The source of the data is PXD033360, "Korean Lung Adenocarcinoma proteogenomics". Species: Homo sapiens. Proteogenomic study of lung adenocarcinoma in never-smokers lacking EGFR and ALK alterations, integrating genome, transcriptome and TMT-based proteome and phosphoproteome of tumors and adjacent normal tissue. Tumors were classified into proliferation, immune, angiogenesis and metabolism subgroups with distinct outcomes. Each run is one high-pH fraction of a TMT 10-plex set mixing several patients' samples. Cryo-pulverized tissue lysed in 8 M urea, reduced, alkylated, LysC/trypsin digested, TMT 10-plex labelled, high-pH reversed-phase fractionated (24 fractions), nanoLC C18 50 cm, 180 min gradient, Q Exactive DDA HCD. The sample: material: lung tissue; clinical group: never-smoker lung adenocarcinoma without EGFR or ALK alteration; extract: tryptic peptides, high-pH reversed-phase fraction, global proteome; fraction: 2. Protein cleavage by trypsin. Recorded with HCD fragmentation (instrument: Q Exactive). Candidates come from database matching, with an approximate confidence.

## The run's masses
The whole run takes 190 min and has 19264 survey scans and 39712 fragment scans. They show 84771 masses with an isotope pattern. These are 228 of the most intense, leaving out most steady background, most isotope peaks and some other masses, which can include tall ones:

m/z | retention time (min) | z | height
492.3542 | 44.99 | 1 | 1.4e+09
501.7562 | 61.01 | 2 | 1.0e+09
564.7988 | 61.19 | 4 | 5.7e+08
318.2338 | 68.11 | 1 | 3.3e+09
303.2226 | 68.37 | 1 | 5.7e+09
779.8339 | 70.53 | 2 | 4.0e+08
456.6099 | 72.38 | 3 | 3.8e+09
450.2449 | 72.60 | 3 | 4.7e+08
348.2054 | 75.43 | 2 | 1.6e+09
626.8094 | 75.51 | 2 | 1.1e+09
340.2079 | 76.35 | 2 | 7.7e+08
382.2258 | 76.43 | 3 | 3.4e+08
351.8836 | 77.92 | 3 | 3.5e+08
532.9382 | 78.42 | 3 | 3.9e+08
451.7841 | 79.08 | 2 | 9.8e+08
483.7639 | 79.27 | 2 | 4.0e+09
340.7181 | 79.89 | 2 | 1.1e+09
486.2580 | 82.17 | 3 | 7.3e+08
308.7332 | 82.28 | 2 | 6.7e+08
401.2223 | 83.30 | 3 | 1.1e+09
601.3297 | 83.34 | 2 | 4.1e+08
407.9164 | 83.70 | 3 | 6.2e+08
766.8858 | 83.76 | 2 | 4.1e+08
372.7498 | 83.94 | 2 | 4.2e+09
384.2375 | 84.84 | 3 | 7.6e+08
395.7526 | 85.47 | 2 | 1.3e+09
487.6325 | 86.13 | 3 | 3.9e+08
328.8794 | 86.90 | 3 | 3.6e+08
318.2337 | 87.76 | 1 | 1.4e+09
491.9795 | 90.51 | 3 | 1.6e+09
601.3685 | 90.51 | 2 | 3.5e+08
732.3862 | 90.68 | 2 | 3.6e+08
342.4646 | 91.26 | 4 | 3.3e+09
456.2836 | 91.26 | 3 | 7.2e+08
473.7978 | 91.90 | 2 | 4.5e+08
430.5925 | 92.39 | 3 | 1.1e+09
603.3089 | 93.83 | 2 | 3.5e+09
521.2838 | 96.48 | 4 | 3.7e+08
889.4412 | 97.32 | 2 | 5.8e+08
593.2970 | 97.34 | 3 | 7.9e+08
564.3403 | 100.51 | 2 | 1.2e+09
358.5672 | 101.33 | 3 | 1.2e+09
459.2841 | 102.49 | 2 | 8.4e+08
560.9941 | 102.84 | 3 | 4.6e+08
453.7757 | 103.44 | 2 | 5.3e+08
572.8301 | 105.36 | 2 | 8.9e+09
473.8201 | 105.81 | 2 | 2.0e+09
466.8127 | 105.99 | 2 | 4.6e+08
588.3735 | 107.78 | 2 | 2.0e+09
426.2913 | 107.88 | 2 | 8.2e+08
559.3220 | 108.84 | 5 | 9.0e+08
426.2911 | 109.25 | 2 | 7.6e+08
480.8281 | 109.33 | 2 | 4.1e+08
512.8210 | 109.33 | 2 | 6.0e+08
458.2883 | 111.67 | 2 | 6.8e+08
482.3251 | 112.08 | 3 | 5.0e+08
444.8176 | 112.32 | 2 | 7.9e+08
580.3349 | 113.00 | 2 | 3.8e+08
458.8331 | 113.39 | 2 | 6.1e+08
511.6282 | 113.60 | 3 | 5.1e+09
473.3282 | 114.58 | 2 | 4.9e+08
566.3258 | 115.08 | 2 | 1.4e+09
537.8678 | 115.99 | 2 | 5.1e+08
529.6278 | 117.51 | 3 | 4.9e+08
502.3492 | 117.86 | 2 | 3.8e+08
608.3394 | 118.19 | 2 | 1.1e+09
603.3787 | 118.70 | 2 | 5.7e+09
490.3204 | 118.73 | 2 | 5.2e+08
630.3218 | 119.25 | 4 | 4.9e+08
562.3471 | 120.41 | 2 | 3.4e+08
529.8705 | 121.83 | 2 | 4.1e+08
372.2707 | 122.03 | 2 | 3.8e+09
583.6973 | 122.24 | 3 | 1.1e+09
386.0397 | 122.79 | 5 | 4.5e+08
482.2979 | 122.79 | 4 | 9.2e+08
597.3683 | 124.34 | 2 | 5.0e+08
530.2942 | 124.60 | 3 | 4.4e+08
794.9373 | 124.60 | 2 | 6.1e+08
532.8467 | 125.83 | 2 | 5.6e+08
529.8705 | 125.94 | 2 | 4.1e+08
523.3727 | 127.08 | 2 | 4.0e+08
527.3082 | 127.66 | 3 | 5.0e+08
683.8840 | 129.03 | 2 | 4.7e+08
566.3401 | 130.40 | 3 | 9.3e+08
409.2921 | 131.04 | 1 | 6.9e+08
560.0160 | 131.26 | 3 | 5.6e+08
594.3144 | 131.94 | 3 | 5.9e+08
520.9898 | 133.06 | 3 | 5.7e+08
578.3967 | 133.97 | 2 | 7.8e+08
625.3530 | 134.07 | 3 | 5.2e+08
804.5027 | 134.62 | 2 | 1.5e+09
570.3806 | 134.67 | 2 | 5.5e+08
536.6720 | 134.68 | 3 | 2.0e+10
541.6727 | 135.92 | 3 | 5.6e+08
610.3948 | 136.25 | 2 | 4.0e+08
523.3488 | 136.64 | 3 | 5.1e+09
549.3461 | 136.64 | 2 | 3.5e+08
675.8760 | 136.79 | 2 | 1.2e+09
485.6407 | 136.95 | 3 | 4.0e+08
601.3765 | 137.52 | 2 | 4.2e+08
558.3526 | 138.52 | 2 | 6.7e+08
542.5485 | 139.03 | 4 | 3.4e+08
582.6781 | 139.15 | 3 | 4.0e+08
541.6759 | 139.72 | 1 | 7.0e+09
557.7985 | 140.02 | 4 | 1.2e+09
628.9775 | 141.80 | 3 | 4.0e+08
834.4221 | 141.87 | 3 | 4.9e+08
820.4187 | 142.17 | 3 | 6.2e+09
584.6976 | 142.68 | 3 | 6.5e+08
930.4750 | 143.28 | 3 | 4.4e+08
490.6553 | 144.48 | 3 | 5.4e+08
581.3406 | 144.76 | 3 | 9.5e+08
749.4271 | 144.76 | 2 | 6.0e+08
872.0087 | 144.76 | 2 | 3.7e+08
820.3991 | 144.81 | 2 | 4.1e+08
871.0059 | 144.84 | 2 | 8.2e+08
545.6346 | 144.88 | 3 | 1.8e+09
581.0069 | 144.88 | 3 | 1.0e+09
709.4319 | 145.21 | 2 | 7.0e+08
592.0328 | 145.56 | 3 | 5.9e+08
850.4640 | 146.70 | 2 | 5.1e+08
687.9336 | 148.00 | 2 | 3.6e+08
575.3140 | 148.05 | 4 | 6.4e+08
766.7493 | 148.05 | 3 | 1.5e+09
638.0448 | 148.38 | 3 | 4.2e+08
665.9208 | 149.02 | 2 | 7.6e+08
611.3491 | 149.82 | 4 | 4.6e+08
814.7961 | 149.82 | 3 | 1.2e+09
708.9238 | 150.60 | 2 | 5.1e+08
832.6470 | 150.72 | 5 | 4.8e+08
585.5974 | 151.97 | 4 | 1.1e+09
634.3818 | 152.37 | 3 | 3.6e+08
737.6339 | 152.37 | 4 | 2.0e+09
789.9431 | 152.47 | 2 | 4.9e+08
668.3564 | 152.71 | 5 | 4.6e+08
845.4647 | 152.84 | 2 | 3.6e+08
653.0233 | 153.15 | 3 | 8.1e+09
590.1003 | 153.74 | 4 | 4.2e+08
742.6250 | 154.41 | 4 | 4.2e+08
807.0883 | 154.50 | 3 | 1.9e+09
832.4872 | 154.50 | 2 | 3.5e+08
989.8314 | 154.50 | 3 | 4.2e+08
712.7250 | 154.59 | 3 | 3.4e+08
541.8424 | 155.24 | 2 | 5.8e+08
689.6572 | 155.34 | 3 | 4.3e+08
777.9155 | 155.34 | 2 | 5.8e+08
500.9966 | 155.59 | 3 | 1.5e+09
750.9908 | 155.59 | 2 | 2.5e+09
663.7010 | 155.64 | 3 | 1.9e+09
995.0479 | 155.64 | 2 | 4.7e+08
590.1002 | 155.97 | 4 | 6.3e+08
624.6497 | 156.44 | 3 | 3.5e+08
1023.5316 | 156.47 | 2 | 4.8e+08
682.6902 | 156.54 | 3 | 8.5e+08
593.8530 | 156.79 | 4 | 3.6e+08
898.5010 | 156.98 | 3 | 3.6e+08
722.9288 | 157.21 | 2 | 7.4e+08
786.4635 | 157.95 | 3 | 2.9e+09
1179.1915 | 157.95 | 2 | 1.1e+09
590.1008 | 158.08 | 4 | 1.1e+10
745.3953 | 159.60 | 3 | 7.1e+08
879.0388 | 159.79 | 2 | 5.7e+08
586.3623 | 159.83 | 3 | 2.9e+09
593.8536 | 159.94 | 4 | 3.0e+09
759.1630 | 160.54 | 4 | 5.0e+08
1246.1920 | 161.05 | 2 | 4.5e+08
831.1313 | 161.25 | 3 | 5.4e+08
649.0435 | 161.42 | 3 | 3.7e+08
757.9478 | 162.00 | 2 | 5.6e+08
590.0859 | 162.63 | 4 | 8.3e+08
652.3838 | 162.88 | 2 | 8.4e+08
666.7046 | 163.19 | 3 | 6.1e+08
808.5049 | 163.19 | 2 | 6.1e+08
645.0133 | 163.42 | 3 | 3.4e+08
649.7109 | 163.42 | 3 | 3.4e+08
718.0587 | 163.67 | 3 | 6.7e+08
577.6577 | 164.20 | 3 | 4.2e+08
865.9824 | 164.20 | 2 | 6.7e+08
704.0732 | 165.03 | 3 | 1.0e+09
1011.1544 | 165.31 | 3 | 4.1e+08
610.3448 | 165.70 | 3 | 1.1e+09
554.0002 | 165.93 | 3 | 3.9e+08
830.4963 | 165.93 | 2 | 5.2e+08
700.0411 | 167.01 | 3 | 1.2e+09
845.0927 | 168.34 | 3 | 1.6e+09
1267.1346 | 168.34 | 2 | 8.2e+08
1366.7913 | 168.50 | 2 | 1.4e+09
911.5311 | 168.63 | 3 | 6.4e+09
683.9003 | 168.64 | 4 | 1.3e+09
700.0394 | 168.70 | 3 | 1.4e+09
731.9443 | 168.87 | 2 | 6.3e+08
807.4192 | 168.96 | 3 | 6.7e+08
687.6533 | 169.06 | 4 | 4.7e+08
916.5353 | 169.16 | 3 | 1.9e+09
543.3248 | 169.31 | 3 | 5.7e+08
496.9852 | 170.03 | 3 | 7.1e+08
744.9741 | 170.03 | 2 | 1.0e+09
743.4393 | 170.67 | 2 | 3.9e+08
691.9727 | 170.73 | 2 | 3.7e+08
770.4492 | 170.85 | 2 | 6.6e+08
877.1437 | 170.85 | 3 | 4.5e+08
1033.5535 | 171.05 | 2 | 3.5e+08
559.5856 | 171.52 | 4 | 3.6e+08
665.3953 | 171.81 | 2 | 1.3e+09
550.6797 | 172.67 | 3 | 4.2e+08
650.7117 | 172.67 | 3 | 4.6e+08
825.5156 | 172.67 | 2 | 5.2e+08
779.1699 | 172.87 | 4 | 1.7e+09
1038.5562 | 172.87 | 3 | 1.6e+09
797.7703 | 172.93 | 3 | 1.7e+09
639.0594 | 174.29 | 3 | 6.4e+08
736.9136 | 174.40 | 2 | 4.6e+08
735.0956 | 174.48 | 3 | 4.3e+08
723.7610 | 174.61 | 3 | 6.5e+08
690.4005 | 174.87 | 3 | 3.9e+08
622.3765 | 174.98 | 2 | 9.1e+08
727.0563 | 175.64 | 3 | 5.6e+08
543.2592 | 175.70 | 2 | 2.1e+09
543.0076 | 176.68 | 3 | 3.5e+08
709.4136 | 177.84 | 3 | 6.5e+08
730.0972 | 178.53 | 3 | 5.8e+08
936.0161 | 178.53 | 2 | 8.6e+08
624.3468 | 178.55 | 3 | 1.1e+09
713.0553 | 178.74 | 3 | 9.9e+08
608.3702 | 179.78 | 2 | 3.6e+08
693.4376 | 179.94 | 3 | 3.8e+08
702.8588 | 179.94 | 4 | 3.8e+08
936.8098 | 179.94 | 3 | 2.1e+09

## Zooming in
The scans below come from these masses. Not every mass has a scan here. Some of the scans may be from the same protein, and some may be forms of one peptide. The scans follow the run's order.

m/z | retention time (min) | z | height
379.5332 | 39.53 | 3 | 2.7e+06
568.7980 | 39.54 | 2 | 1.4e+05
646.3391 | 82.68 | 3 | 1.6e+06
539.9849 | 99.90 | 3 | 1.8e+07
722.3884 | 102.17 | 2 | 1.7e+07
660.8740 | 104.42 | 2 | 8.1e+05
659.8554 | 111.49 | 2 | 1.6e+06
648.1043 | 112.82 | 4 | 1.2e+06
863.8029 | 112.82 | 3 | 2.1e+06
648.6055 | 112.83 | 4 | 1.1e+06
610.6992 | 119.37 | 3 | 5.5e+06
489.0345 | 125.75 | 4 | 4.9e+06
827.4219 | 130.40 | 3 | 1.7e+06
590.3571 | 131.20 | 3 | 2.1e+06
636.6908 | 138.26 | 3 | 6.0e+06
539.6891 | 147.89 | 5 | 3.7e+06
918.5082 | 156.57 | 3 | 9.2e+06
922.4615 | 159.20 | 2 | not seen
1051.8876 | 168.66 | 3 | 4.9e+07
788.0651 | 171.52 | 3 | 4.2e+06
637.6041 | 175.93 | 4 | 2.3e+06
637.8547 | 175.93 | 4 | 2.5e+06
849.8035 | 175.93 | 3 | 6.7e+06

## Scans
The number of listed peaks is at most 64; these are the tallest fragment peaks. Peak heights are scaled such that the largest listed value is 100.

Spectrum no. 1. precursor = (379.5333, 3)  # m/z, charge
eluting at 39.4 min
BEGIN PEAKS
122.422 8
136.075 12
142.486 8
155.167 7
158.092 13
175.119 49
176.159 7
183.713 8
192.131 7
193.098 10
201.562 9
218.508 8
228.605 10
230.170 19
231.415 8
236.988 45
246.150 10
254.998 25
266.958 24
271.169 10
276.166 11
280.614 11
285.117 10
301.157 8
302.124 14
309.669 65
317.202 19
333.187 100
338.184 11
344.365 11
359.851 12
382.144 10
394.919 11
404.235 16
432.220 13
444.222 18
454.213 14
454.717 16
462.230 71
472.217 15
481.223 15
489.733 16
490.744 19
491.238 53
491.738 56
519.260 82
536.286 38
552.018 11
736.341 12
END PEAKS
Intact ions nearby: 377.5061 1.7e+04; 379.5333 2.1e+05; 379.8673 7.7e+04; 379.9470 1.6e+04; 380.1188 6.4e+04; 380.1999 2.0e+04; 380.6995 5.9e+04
Plausible peptides: {"(+229.16)-SSDREGTR": "99%"}
From: LIM domain only protein 7 (LMO7, Q8WWI1)
Peak assignments: y1-NH3 = 158.092, y1 = 175.119, cleaved tag = 230.170, y2 = 276.166, y5-NH3^2 = 301.157, y5^2 = 309.669, b1 = 317.202, y3 = 333.187, b4^2 = 338.184, b2 = 404.235, y4-H2O = 444.222, y4 = 462.230, b3 = 519.260

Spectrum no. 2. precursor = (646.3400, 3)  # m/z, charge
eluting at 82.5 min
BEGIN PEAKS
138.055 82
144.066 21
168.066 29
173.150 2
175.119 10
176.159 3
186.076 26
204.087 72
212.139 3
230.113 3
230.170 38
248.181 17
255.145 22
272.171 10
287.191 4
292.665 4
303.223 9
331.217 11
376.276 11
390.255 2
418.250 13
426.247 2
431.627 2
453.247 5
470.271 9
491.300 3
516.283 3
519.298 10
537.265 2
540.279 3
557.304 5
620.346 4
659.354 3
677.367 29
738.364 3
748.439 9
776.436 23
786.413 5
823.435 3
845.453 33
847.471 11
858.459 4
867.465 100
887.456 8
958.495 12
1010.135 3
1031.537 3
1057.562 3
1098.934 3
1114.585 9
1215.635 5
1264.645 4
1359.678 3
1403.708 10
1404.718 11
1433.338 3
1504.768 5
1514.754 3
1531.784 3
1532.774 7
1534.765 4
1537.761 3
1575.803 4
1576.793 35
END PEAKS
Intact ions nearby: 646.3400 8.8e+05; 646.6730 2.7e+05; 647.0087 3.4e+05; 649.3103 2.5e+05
Plausible peptides: {"(+229.16)-TSTTGVATTQSPTPR and O-linked sugar of composition HexNAc1 (+203.079 Da), position not fixed by the fragments": "90%"}
From: LIM domain only protein 7 (LMO7, Q8WWI1)
Peak assignments: oxonium HexNAc fragment = 138.055, oxonium HexNAc fragment = 144.066, oxonium HexNAc-2H2O = 168.066, y1 = 175.119, oxonium HexNAc-H2O = 186.076, oxonium HexNAc = 204.087, internal TQ = 230.113, cleaved tag = 230.170, y2-NH3 = 255.145, y2 = 272.171, a1 = 303.223, b1 = 331.217, a2 = 390.255, b2 = 418.250, y4-NH3 = 453.247, y4 = 470.271, a3 = 491.300, b3 = 519.298, y5-NH3 = 540.279, y5 = 557.304, b4 = 620.346, b5-H2O = 659.354, b5 = 677.367, a6 = 748.439, b6 = 776.436, y7 = 786.413, b7 = 847.471, Y0^2 = 867.465, y8 = 887.456, y9 = 958.495, y10 = 1057.562, y11 = 1114.585, y12 = 1215.635, y14 = 1403.708, y14 isotope = 1404.718

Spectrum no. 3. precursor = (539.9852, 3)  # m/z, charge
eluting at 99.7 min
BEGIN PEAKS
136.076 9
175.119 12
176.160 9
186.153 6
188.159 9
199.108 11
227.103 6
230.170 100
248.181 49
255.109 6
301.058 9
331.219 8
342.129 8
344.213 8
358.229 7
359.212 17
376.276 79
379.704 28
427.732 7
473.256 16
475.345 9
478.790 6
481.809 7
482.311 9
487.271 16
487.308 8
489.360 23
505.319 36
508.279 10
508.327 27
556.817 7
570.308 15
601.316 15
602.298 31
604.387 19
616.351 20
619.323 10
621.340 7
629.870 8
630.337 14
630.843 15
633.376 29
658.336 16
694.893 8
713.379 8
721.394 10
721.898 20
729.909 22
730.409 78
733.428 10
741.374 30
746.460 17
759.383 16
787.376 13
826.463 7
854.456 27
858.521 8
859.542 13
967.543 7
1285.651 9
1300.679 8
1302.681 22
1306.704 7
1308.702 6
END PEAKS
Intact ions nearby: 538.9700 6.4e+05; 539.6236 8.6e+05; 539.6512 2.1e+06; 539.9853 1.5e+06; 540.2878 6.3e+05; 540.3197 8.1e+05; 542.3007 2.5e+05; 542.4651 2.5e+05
Plausible peptides: {"(+229.16)-EQDRLLQEK(+229.16) picked at isotope +1": "99%"}
From: LIM domain only protein 7 (LMO7, Q8WWI1)
Peak assignments: cleaved tag = 230.170, a1 = 331.219, b1 = 359.212, y1 = 376.276, b4^2 = 379.704, b5-NH3^2 = 427.732, b2 = 487.271, y2-H2O = 487.308, y2 = 505.319, y6^2 = 508.327, b7^2 = 556.817, b3 = 602.298, y3-NH3 = 616.351, b8^2 = 621.340, y8^2 = 629.870, y3 = 633.376, b4-NH3 = 741.374, y4 = 746.460, b5-NH3 = 854.456, y5 = 859.542, b6-NH3 = 967.543

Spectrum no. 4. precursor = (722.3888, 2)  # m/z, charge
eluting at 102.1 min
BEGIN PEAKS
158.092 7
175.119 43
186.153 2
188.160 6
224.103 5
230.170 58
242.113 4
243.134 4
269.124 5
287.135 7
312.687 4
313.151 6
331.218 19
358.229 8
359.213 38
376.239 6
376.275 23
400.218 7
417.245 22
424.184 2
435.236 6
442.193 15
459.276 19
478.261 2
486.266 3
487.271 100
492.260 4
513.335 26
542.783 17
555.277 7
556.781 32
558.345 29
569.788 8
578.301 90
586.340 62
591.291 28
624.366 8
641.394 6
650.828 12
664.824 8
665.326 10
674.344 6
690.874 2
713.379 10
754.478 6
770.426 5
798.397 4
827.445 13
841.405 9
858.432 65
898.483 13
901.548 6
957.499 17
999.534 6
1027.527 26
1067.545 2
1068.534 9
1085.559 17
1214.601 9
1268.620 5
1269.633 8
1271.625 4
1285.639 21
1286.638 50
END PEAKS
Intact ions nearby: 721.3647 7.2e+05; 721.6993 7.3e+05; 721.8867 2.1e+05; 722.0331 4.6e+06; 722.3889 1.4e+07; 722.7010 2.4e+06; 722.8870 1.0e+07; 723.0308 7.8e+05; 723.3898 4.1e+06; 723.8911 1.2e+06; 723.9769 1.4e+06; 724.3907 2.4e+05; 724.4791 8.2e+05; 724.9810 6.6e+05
Plausible peptides: {"(+229.16)-EQVPSGAELER": "99%"}
From: LIM domain only protein 7 (LMO7, Q8WWI1)
Peak assignments: y1-NH3 = 158.092, y1 = 175.119, internal PSG-H2O = 224.103, cleaved tag = 230.170, internal PSG = 242.113, internal EL = 243.134, y2-NH3 = 287.135, internal PSGA = 313.151, a1 = 331.218, b1 = 359.213, y3-NH3 = 400.218, y3 = 417.245, internal PSGAE = 442.193, a2 = 459.276, b2 = 487.271, internal PSGAEL = 555.277, a3 = 558.345, b3 = 586.340, y6 = 674.344, prec-H2O^2 = 713.379, b5 = 770.426, b6 = 827.445, y8-NH3 = 841.405, y8 = 858.432, b7 = 898.483, y9 = 957.499, a8 = 999.534, b8 = 1027.527, y10-H2O = 1067.545, y10-NH3 = 1068.534, y10 = 1085.559

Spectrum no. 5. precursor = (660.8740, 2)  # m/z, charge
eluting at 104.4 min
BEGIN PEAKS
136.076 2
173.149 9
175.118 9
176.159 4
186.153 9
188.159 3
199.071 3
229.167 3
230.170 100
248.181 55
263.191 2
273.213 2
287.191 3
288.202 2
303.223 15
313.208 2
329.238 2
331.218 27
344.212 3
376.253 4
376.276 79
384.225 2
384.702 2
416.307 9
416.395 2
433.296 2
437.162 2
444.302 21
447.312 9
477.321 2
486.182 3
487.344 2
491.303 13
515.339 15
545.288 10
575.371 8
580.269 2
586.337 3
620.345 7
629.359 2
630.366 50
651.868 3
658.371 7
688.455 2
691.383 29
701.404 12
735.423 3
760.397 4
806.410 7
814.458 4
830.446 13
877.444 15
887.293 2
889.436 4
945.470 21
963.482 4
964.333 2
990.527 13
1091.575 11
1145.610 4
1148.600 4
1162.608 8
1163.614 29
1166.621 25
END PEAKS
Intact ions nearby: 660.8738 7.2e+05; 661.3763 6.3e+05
Plausible peptides: {"(+229.16)-TLADAEDK(+229.16)": "99%"}
From: Poly(A) RNA polymerase, mitochondrial (MTPAP, Q9NVV4)
Peak assignments: cleaved tag = 230.170, a1 = 303.223, b1 = 331.218, y1 = 376.276, a2 = 416.307, b2 = 444.302, a3 = 487.344, y2 = 491.303, b3 = 515.339, y3 = 620.345, b4 = 630.366, prec-H2O^2 = 651.868, y4 = 691.383, b5 = 701.404, y5 = 806.410, b6 = 830.446, y6 = 877.444, b7 = 945.470, y7 = 990.527

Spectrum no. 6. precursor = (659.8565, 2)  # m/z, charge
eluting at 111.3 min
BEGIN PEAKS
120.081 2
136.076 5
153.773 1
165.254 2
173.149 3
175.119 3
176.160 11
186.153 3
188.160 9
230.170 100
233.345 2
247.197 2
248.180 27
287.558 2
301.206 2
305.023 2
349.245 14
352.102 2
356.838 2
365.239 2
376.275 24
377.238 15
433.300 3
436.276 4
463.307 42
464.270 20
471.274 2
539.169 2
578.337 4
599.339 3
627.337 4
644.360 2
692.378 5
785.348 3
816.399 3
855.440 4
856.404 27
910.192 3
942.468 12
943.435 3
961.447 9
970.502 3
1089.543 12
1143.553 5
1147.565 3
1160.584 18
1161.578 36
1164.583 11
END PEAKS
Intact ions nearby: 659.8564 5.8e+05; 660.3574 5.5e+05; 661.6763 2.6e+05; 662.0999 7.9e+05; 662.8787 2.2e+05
Plausible peptides: {"(+229.16)-FSYNDSK(+229.16)": "99%"}
From: LIM domain only protein 7 (LMO7, Q8WWI1)
Peak assignments: immonium F = 120.081, immonium Y = 136.076, cleaved tag = 230.170, a1 = 349.245, y1 = 376.275, b1 = 377.238, a2 = 436.276, y2 = 463.307, b2 = 464.270, y3 = 578.337, a3 = 599.339, b3 = 627.337, y4 = 692.378, y5 = 855.440, b5 = 856.404, y6 = 942.468, b6 = 943.435

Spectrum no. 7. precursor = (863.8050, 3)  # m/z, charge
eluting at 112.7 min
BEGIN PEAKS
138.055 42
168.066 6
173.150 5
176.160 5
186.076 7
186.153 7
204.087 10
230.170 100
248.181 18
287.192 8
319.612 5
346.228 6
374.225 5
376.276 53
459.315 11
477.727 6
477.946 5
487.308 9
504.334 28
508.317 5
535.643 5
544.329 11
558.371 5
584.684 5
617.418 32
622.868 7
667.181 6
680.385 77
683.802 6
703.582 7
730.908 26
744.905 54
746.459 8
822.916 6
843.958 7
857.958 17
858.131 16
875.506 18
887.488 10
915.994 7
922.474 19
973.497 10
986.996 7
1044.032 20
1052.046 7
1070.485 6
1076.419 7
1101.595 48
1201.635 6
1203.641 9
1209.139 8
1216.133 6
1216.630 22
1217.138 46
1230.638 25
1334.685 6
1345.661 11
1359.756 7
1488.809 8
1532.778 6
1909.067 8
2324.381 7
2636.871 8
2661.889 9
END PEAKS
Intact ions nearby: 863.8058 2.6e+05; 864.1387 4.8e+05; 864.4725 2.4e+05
Plausible peptides: {"(+229.16)-GSLGSQGAK(+229.16)DEPEEELQK(+229.16)": "99%"}
From: Treacle protein (TCOF1, Q13428)
Peak assignments: cleaved tag = 230.170, b1 = 287.192, a2 = 346.228, b2 = 374.225, y1 = 376.276, a3 = 459.315, b3 = 487.308, y2 = 504.334, b4 = 544.329, y3 = 617.418, b9^2 = 622.868, b10^2 = 680.385, b11^2 = 744.905, y4 = 746.459, b13^2 = 857.958, prec-NH3^3 = 858.131, y5 = 875.506, b8 = 887.488, y12^2 = 915.994, b14^2 = 922.474, b15^2 = 986.996, y15^2 = 1052.046, y7 = 1101.595, y8 = 1230.638, y9 = 1345.661, b10 = 1359.756, b11 = 1488.809

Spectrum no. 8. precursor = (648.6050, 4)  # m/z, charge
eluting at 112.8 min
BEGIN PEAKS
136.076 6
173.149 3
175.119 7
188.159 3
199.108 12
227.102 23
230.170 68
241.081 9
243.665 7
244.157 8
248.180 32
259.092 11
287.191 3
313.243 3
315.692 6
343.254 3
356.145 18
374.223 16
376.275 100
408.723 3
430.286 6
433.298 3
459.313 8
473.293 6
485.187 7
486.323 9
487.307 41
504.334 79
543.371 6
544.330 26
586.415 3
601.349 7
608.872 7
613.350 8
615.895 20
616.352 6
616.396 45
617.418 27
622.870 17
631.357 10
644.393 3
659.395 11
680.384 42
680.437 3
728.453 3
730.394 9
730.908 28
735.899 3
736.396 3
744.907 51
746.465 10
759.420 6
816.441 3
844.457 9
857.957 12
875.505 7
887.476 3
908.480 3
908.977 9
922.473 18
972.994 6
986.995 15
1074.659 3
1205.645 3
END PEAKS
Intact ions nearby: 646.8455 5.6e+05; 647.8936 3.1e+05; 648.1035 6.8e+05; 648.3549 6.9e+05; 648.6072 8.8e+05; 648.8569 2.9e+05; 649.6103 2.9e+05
Plausible peptides: {"(+229.16)-GSLGSQGAK(+229.16)DEPEEELQK(+229.16) picked at isotope +2": "99%"}
From: Treacle protein (TCOF1, Q13428)
Peak assignments: internal EP-CO = 199.108, internal EP = 227.102, cleaved tag = 230.170, internal EE-H2O = 241.081, y2-NH3^2 = 244.157, internal EE = 259.092, b1 = 287.191, internal EPE = 356.145, b2 = 374.223, y1 = 376.275, a3 = 459.313, internal K(+229.16)D = 473.293, internal EPEE = 485.187, y2-H2O = 486.323, b3 = 487.307, y2 = 504.334, b4 = 544.330, internal GAK(+229.16)D = 601.349, b5-H2O = 613.350, y3 = 617.418, b9^2 = 622.870, b5 = 631.357, b10^2 = 680.384, y4-H2O = 728.453, b11-H2O^2 = 735.899, b11-NH3^2 = 736.396, b11^2 = 744.907, y4 = 746.465, b6 = 759.420, b7 = 816.441, b13^2 = 857.957, y5 = 875.505, b8 = 887.476, b14^2 = 922.473, b15^2 = 986.995

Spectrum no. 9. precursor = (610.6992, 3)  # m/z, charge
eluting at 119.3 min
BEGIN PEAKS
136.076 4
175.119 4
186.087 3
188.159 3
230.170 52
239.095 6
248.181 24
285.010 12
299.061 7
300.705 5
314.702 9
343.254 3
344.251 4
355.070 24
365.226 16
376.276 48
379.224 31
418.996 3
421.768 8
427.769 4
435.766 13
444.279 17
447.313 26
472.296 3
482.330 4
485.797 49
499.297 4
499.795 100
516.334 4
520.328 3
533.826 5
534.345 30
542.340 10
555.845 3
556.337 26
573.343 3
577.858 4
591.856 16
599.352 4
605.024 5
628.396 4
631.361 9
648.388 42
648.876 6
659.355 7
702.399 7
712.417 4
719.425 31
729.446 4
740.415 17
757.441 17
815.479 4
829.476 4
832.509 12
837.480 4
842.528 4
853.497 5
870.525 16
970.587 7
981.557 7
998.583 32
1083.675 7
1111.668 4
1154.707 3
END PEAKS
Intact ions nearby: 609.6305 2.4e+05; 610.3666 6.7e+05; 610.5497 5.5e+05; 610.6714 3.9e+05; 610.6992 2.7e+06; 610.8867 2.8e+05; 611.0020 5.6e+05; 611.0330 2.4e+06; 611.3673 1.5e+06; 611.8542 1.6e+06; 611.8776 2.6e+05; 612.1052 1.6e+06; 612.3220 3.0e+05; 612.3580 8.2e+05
Plausible peptides: {"(+229.16)-RLEELQLANSAK(+229.16)": "99%"}
From: Myotubularin (MTM1, Q13496)
Peak assignments: internal AN = 186.087, cleaved tag = 230.170, b3^2 = 314.702, y1 = 376.276, b4^2 = 379.224, b5^2 = 435.766, y2 = 447.313, b2-NH3 = 482.330, b6^2 = 499.795, y3-H2O = 516.334, y3 = 534.345, b7^2 = 556.337, b8^2 = 591.856, prec-NH3^3 = 605.024, b3 = 628.396, y4-NH3 = 631.361, y4 = 648.388, b9^2 = 648.876, y5-NH3 = 702.399, y5 = 719.425, a4 = 729.446, b4-NH3 = 740.415, b4 = 757.441, y6-NH3 = 815.479, y6 = 832.509, a5 = 842.528, b5-NH3 = 853.497, b5 = 870.525, a6 = 970.587, b6-NH3 = 981.557, b6 = 998.583, a7 = 1083.675, b7 = 1111.668

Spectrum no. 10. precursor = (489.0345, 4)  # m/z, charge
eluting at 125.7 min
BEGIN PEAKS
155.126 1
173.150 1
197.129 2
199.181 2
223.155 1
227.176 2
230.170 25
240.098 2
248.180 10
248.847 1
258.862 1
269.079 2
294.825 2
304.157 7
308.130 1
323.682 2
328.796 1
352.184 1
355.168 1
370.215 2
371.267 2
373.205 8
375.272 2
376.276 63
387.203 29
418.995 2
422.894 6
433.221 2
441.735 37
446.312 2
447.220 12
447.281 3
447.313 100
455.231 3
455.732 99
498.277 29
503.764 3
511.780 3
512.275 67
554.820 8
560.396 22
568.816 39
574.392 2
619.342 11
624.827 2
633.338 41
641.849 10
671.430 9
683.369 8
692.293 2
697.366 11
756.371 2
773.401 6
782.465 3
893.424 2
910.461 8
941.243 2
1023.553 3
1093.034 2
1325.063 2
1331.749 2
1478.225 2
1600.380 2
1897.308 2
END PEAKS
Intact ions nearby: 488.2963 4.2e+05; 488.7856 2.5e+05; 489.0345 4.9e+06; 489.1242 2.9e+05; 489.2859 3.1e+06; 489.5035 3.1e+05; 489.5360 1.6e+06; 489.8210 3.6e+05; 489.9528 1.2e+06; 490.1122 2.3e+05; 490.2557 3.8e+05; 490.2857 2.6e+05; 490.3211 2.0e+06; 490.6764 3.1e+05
Plausible peptides: {"(+229.16)-EREEHLLEQLAK(+229.16)": "99%"}
From: Tripartite motif-containing protein 26 (TRIM26, Q12899)
Peak assignments: internal LL-CO = 199.181, internal LL = 227.176, cleaved tag = 230.170, b5^3 = 304.157, y1 = 376.276, b4^2 = 387.203, b5-NH3^2 = 447.220, y2 = 447.313, b5^2 = 455.732, b6-NH3^2 = 503.764, b6^2 = 512.275, y3 = 560.396, b7^2 = 568.816, b8-NH3^2 = 624.827, b8^2 = 633.338, y4-NH3 = 671.430, b9^2 = 697.366, b4-NH3 = 756.371, b4 = 773.401, b5-NH3 = 893.424, b5 = 910.461

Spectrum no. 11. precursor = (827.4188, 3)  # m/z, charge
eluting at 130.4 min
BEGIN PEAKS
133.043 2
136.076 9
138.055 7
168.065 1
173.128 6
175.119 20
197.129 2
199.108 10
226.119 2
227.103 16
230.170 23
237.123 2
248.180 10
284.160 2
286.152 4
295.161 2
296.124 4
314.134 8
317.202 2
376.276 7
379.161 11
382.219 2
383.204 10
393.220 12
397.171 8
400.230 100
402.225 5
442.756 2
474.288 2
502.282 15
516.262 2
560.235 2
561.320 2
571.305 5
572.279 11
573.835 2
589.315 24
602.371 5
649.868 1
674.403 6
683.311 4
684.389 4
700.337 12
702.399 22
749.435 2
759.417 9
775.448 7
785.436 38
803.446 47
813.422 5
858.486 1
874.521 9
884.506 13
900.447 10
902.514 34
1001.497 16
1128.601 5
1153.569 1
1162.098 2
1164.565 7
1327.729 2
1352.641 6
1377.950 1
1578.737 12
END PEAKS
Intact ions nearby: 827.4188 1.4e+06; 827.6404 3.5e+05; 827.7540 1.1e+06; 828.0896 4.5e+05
Plausible peptides: {"(+229.16)-SGQSLTVPESTYTSIQGDPQR": "99%"}
From: Phosphoprotein associated with glycosphingolipid-enriched microdomains 1 (PAG1, Q9NWQ8)
Peak assignments: immonium Y = 136.076, y1 = 175.119, internal VP = 197.129, internal PE-CO = 199.108, internal PQ = 226.119, internal PE = 227.103, cleaved tag = 230.170, y2-NH3 = 286.152, internal PES-H2O = 296.124, internal PES = 314.134, b1 = 317.202, y3-H2O = 382.219, y3-NH3 = 383.204, y3 = 400.230, a3 = 474.288, b3 = 502.282, a4 = 561.320, b4-H2O = 571.305, y5 = 572.279, b4 = 589.315, a5 = 674.403, y6-NH3 = 683.311, b5-H2O = 684.389, y6 = 700.337, b5 = 702.399, a6 = 775.448, b6-H2O = 785.436, b6 = 803.446, y7 = 813.422, a7 = 874.521, b7-H2O = 884.506, y8 = 900.447, b7 = 902.514, y9 = 1001.497, b9 = 1128.601, y10 = 1164.565, y12 = 1352.641, y14 = 1578.737

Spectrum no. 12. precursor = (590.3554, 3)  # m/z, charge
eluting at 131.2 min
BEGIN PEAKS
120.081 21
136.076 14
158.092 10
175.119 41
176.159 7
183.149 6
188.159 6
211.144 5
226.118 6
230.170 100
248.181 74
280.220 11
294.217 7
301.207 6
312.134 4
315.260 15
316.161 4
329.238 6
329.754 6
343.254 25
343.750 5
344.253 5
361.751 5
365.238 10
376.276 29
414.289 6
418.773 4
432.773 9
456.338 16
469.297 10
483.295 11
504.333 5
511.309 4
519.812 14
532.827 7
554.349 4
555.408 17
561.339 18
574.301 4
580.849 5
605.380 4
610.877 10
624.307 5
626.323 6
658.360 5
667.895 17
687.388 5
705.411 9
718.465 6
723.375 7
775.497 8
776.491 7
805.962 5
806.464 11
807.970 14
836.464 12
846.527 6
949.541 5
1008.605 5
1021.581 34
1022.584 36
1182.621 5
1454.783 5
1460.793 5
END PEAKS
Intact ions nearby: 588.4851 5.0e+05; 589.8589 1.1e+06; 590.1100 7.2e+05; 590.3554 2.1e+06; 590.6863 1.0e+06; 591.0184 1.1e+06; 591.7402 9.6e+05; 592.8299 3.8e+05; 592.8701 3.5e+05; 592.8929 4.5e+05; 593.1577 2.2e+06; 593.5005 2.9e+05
Plausible peptides: {"(+229.16)-K(+229.16)YNTVGVNIFR": "99%"}
From: UDP-glucose:glycoprotein glucosyltransferase 2 (UGGT2, Q9NYU1)
Peak assignments: immonium F = 120.081, immonium Y = 136.076, y1-NH3 = 158.092, y1 = 175.119, cleaved tag = 230.170, b1^2 = 294.217, b3^2 = 432.773, b4^2 = 483.295, b5^2 = 532.827, b6^2 = 561.339, b7^2 = 610.877, b8^2 = 667.895, y6 = 705.411, b3-H2O = 846.527, y10 = 1182.621

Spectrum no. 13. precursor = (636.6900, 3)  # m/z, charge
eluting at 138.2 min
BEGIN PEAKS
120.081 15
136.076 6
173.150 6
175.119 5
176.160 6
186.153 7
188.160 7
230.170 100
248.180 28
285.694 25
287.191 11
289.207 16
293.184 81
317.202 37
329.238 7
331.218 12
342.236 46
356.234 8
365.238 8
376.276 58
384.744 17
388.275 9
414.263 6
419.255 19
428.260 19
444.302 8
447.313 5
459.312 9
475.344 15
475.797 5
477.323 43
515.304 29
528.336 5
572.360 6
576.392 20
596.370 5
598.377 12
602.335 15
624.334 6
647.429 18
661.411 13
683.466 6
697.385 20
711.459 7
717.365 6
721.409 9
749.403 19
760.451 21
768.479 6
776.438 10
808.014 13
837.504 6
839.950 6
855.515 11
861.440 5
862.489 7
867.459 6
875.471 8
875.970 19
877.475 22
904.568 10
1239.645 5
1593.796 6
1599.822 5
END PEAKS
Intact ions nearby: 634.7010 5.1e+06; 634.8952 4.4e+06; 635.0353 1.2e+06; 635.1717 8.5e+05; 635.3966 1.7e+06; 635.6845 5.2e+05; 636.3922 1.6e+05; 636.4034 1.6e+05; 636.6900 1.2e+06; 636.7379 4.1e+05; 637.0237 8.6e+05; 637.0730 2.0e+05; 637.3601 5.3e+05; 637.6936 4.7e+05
Plausible peptides: {"(+229.16)-GLDSFLNRDGEVK(+229.16)": "99%"}
From: Serine/threonine-protein phosphatase 1 regulatory subunit 10 (PPP1R10, Q96QC0)
Peak assignments: immonium F = 120.081, cleaved tag = 230.170, b1 = 287.191, y1 = 376.276, y2 = 475.344, b3 = 515.304, b4 = 602.335, b9^2 = 624.334, y4 = 661.411, y10^2 = 697.385, b11^2 = 717.365, a5 = 721.409, b5 = 749.403, y5 = 776.438, b6 = 862.489

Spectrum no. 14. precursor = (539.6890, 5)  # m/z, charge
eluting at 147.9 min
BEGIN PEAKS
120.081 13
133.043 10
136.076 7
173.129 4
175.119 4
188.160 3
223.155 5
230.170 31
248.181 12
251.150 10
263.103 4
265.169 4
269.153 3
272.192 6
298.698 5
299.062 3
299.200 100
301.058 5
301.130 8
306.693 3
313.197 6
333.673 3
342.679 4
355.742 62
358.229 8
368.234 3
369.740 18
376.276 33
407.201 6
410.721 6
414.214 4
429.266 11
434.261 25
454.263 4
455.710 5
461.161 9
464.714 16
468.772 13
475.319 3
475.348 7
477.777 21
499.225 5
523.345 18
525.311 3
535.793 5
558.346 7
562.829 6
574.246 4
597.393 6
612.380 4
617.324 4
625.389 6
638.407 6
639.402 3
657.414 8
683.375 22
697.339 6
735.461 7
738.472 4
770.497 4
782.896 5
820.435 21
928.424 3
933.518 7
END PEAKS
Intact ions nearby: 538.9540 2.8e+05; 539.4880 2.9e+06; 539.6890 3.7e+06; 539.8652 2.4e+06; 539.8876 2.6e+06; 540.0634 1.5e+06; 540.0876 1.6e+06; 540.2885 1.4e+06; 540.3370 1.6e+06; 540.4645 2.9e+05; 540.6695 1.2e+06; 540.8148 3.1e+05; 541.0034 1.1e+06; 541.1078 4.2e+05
Plausible peptides: {"(+229.16)-GAAM(+15.99)IIESLGLC(+57.02)YHLHC(+57.02)FK(+229.16)": "90%"}
From: LIM domain only protein 7 (LMO7, Q8WWI1)
Peak assignments: immonium F = 120.081, immonium C(cam) = 133.043, immonium Y = 136.076, cleaved tag = 230.170, b2 = 358.229, y1 = 376.276, y4^2 = 410.721, internal YHL = 414.214, b3 = 429.266, internal C(+57.02)YH = 461.161, y2 = 523.345, y6^2 = 535.793, internal LC(+57.02)YH = 574.246, y7^2 = 617.324, b5-CH4SO = 625.389, y3 = 683.375, y8^2 = 697.339, b6-CH4SO = 738.472, y4 = 820.435, y5 = 933.518

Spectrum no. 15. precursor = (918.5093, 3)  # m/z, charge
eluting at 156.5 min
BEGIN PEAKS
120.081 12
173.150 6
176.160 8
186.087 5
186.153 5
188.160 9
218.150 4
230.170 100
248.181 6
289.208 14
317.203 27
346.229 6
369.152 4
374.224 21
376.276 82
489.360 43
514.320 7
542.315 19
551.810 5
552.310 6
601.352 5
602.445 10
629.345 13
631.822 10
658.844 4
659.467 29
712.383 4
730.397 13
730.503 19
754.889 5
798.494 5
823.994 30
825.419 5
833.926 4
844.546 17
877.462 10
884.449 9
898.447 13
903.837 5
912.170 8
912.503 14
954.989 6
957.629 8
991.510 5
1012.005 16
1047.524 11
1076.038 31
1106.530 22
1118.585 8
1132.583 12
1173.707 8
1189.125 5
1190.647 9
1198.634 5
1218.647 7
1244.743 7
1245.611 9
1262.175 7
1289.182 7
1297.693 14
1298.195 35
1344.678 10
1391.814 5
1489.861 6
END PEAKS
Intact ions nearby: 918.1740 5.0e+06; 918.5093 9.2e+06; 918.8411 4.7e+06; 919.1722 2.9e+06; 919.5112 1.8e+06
Plausible peptides: {"(+229.16)-SGPASTFNDRVFASELNAGIIK(+229.16) picked at isotope +1": "99%"}
From: Leucine--tRNA ligase, cytoplasmic (LARS1, Q9P2J5)
Peak assignments: immonium F = 120.081, internal NA = 186.087, cleaved tag = 230.170, a1 = 289.208, b1 = 317.203, a2 = 346.229, b2 = 374.224, y1 = 376.276, y2 = 489.360, a4 = 514.320, b4 = 542.315, a5 = 601.352, y3 = 602.445, b5 = 629.345, b10^2 = 631.822, y4 = 659.467, b6-H2O = 712.383, b6 = 730.397, y5 = 730.503, b12^2 = 754.889, y13^2 = 823.994, b14^2 = 833.926, y6 = 844.546, b7 = 877.462, b15^2 = 898.447, prec-H2O^3 = 912.170, prec-NH3^3 = 912.503, b16^2 = 954.989, y7 = 957.629, b8 = 991.510, b17^2 = 1012.005, b18^2 = 1047.524, b19^2 = 1076.038, b9 = 1106.530, b20^2 = 1132.583, y9 = 1173.707, b21^2 = 1189.125, y10 = 1244.743, b10-NH3 = 1245.611, b11-NH3 = 1344.678, y11 = 1391.814

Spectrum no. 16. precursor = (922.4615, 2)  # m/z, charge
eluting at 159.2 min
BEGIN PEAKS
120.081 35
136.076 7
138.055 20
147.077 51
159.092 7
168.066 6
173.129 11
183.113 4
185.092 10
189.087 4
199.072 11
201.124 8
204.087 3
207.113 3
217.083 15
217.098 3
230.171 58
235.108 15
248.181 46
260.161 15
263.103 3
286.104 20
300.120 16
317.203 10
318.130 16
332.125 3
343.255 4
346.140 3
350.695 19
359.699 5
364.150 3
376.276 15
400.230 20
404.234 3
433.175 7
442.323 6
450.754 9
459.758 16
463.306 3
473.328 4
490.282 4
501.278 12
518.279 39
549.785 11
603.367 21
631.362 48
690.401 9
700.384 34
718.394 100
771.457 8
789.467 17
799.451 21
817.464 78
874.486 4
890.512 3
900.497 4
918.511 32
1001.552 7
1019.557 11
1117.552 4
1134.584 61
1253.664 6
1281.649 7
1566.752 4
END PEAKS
Plausible peptides: {"(+229.16)-SSNLSVTTDFSESLQ": "99%"}
From: LIM domain only protein 7 (LMO7, Q8WWI1)
Peak assignments: immonium F = 120.081, y1 = 147.077, internal LS-CO = 173.129, internal LS-H2O = 183.113, internal TD-CO = 189.087, internal TD-H2O = 199.072, internal LS = 201.124, internal FS-CO = 207.113, internal TD = 217.083, internal FS-H2O = 217.098, cleaved tag = 230.171, internal FS = 235.108, y2 = 260.161, internal DF = 263.103, internal TTD-H2O = 300.120, b1 = 317.203, internal TTD = 318.130, internal TDF-H2O = 346.140, internal TDF = 364.150, b2 = 404.234, a3 = 490.282, b3 = 518.279, a4 = 603.367, b4 = 631.362, a5 = 690.401, b5-H2O = 700.384, b5 = 718.394, a6 = 789.467, b6-H2O = 799.451, b6 = 817.464, a7 = 890.512, b7-H2O = 900.497, b7 = 918.511, b8-H2O = 1001.552, b8 = 1019.557, b9-NH3 = 1117.552, b9 = 1134.584, a10 = 1253.664, b10 = 1281.649, b13-H2O = 1566.752

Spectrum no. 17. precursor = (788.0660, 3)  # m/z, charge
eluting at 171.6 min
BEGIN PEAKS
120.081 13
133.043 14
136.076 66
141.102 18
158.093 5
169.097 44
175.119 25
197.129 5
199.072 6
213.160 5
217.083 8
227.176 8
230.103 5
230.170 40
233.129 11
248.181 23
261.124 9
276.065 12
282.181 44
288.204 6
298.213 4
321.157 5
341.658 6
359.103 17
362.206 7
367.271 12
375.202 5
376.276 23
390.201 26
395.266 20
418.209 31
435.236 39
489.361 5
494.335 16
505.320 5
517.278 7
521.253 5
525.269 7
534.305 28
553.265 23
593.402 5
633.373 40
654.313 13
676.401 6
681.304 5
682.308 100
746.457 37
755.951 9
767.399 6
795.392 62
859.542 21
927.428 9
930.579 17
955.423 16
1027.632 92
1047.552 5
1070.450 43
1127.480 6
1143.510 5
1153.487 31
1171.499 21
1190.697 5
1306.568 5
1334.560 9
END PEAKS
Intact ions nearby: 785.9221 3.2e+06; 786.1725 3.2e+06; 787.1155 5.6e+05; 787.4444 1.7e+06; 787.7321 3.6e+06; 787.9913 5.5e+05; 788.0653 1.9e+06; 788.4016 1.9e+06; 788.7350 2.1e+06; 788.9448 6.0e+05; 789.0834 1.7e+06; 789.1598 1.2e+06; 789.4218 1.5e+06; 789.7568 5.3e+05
Plausible peptides: {"(+229.16)-C(+57.02)YELC(+57.02)DTYPALLVVPYR picked at isotope +1": "99%"}
From: Myotubularin (MTM1, Q13496)
Peak assignments: immonium C(cam) = 133.043, immonium Y = 136.076, internal PA-CO = 141.102, y1-NH3 = 158.093, internal PA = 169.097, y1 = 175.119, internal VP = 197.129, internal DT-H2O = 199.072, internal LV = 213.160, internal DT = 217.083, internal LL = 227.176, cleaved tag = 230.170, internal YP-CO = 233.129, internal YP = 261.124, internal C(+57.02)D = 276.065, internal PAL = 282.181, internal ALL = 298.213, y2-NH3 = 321.157, a1 = 362.206, b1 = 390.201, internal PALL = 395.266, y3-NH3 = 418.209, y3 = 435.236, internal PALLV = 494.335, y4-NH3 = 517.278, a2 = 525.269, y4 = 534.305, b2 = 553.265, internal PALLVV = 593.402, y5 = 633.373, a3 = 654.313, b3 = 682.308, y6 = 746.457, a4 = 767.399, b4 = 795.392, y7 = 859.542, a5 = 927.428, y8 = 930.579, b5 = 955.423, y9 = 1027.632, b6 = 1070.450, a7 = 1143.510, b7-H2O = 1153.487, b7 = 1171.499, y10 = 1190.697, a8 = 1306.568, b8 = 1334.560

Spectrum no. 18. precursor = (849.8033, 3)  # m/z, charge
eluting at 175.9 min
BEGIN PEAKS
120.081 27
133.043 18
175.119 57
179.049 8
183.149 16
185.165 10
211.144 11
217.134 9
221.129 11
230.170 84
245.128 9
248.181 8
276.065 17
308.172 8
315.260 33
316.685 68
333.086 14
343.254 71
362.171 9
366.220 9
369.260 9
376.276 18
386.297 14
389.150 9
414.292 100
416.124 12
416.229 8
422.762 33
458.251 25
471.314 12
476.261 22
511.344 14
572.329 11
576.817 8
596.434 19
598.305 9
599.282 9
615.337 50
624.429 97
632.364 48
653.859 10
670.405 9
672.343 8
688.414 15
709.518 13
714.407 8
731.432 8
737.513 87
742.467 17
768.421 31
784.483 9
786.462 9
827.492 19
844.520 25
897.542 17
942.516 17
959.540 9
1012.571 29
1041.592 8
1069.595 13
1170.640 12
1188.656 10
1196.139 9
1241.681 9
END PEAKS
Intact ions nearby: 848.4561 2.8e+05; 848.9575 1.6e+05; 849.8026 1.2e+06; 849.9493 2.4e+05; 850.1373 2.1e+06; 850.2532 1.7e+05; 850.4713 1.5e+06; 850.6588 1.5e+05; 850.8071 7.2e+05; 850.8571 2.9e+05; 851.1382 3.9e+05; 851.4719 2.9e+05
Plausible peptides: {"(+229.16)-LAPILC(+57.02)DGTATFVDLVPGFRR": "99%"}
From: Centromere/kinetochore protein zw10 homolog (ZW10, O43264)
Peak assignments: immonium F = 120.081, immonium C(cam) = 133.043, y1 = 175.119, internal PI-CO = 183.149, internal PI = 211.144, cleaved tag = 230.170, internal C(+57.02)D = 276.065, y5-NH3^2 = 308.172, a1 = 315.260, y5^2 = 316.685, internal C(+57.02)DG = 333.086, b1 = 343.254, internal FVD = 362.171, y6^2 = 366.220, a2 = 386.297, internal LC(+57.02)D = 389.150, b2 = 414.292, y7^2 = 422.762, internal PGFR = 458.251, b3 = 511.344, a4 = 596.434, internal PILC(+57.02)D = 599.282, y5-NH3 = 615.337, b4 = 624.429, y5 = 632.364, a5 = 709.518, y6-NH3 = 714.407, y6 = 731.432, b5 = 737.513, y14^2 = 768.421, y7-NH3 = 827.492, y7 = 844.520, b6 = 897.542, y8-NH3 = 942.516, y8 = 959.540, b7 = 1012.571, y9-NH3 = 1041.592, b8 = 1069.595, b9 = 1170.640, y10-NH3 = 1188.656, b10 = 1241.681

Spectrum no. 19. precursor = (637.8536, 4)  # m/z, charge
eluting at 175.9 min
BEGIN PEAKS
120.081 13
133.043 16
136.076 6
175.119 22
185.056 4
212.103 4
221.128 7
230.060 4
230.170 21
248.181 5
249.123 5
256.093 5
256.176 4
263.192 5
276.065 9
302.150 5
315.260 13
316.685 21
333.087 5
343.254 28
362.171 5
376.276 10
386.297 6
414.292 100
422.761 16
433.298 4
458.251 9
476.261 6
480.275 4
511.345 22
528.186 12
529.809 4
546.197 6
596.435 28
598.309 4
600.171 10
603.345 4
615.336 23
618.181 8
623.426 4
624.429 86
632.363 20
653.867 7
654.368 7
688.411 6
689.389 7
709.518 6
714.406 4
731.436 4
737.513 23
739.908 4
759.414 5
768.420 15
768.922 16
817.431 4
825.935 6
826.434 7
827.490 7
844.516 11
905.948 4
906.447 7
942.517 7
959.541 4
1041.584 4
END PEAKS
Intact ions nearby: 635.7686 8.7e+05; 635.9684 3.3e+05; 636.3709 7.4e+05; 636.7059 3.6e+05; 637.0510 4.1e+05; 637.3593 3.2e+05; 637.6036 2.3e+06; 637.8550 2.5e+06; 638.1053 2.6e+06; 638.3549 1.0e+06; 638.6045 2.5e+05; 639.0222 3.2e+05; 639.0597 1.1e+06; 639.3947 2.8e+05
Plausible peptides: {"(+229.16)-LAPILC(+57.02)DGTATFVDLVPGFRR picked at isotope +1": "99%"}
From: Centromere/kinetochore protein zw10 homolog (ZW10, O43264)
Peak assignments: immonium F = 120.081, immonium C(cam) = 133.043, y1 = 175.119, internal TF-CO = 221.128, cleaved tag = 230.170, internal TF = 249.123, internal C(+57.02)D = 276.065, internal PGF = 302.150, a1 = 315.260, y5^2 = 316.685, internal C(+57.02)DG = 333.087, b1 = 343.254, internal FVD = 362.171, a2 = 386.297, b2 = 414.292, y7^2 = 422.761, internal PGFR = 458.251, y8^2 = 480.275, b3 = 511.345, y9^2 = 529.809, a4 = 596.435, y10^2 = 603.345, y5-NH3 = 615.336, b4 = 624.429, y5 = 632.363, y11^2 = 653.867, y11^2 isotope = 654.368, y12^2 = 689.389, a5 = 709.518, y6-NH3 = 714.406, y6 = 731.436, b5 = 737.513, y13^2 = 739.908, y14-H2O^2 = 759.414, y14^2 = 768.420, y14^2 isotope = 768.922, y15^2 = 825.935, y15^2 isotope = 826.434, y7-NH3 = 827.490, y7 = 844.516, y16^2 = 905.948, y16^2 isotope = 906.447, y8-NH3 = 942.517, y8 = 959.541, y9-NH3 = 1041.584

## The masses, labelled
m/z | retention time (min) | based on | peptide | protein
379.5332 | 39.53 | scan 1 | (+229.16)-SSDREGTR | LMO7
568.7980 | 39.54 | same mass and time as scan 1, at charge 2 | (+229.16)-SSDREGTR | LMO7
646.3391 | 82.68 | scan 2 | (+229.16)-TSTTGVATTQSPTPR plus O-linked sugar of composition HexNAc1 (+203.079 Da), site not determined | LMO7
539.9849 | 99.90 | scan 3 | (+229.16)-EQDRLLQEK(+229.16) picked at isotope +1 | LMO7
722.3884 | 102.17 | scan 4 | (+229.16)-EQVPSGAELER | LMO7
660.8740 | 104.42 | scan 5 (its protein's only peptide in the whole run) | (+229.16)-TLADAEDK(+229.16) | MTPAP (rests on one peptide)
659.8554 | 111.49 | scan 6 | (+229.16)-FSYNDSK(+229.16) | LMO7
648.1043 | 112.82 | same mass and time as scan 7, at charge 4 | (+229.16)-GSLGSQGAK(+229.16)DEPEEELQK(+229.16) | TCOF1
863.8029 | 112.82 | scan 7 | (+229.16)-GSLGSQGAK(+229.16)DEPEEELQK(+229.16) | TCOF1
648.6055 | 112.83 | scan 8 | (+229.16)-GSLGSQGAK(+229.16)DEPEEELQK(+229.16) picked at isotope +2 | TCOF1
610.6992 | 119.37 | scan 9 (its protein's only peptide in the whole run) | (+229.16)-RLEELQLANSAK(+229.16) | MTM1 (rests on one peptide)
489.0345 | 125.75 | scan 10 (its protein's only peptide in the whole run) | (+229.16)-EREEHLLEQLAK(+229.16) | TRIM26 (rests on one peptide)
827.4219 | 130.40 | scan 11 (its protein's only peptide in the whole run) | (+229.16)-SGQSLTVPESTYTSIQGDPQR | PAG1 (rests on one peptide)
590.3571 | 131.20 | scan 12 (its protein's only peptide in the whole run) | (+229.16)-K(+229.16)YNTVGVNIFR | UGGT2 (rests on one peptide)
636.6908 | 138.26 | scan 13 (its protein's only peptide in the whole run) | (+229.16)-GLDSFLNRDGEVK(+229.16) | PPP1R10 (rests on one peptide)
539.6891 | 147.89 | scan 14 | (+229.16)-GAAM(+15.99)IIESLGLC(+57.02)YHLHC(+57.02)FK(+229.16) | LMO7
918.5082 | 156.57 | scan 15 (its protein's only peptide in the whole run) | (+229.16)-SGPASTFNDRVFASELNAGIIK(+229.16) picked at isotope +1 | LARS1 (rests on one peptide)
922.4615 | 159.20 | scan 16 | (+229.16)-SSNLSVTTDFSESLQ | LMO7
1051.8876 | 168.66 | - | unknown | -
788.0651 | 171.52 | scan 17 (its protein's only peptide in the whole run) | (+229.16)-C(+57.02)YELC(+57.02)DTYPALLVVPYR picked at isotope +1 | MTM1 (rests on one peptide)
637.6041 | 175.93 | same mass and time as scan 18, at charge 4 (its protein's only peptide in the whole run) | (+229.16)-LAPILC(+57.02)DGTATFVDLVPGFRR | ZW10 (rests on one peptide)
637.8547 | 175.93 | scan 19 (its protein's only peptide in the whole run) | (+229.16)-LAPILC(+57.02)DGTATFVDLVPGFRR picked at isotope +1 | ZW10 (rests on one peptide)
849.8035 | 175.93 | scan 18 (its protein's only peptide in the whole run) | (+229.16)-LAPILC(+57.02)DGTATFVDLVPGFRR | ZW10 (rests on one peptide)

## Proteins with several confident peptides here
- Scans 1, 2, 3, 4, 6, 14 and 16: 7 peptides of LIM domain only protein 7 (LMO7, Q8WWI1). These scans cover residues 1096-1102, 1147-1161, 1240-1248, 1309-1316, 1457-1467, 1576-1590 and 1624-1642 of its 1683 residues.
- Scans 9 and 17: 2 peptides of Myotubularin (MTM1, Q13496). These scans cover residues 191-207 and 570-581 of its 603 residues.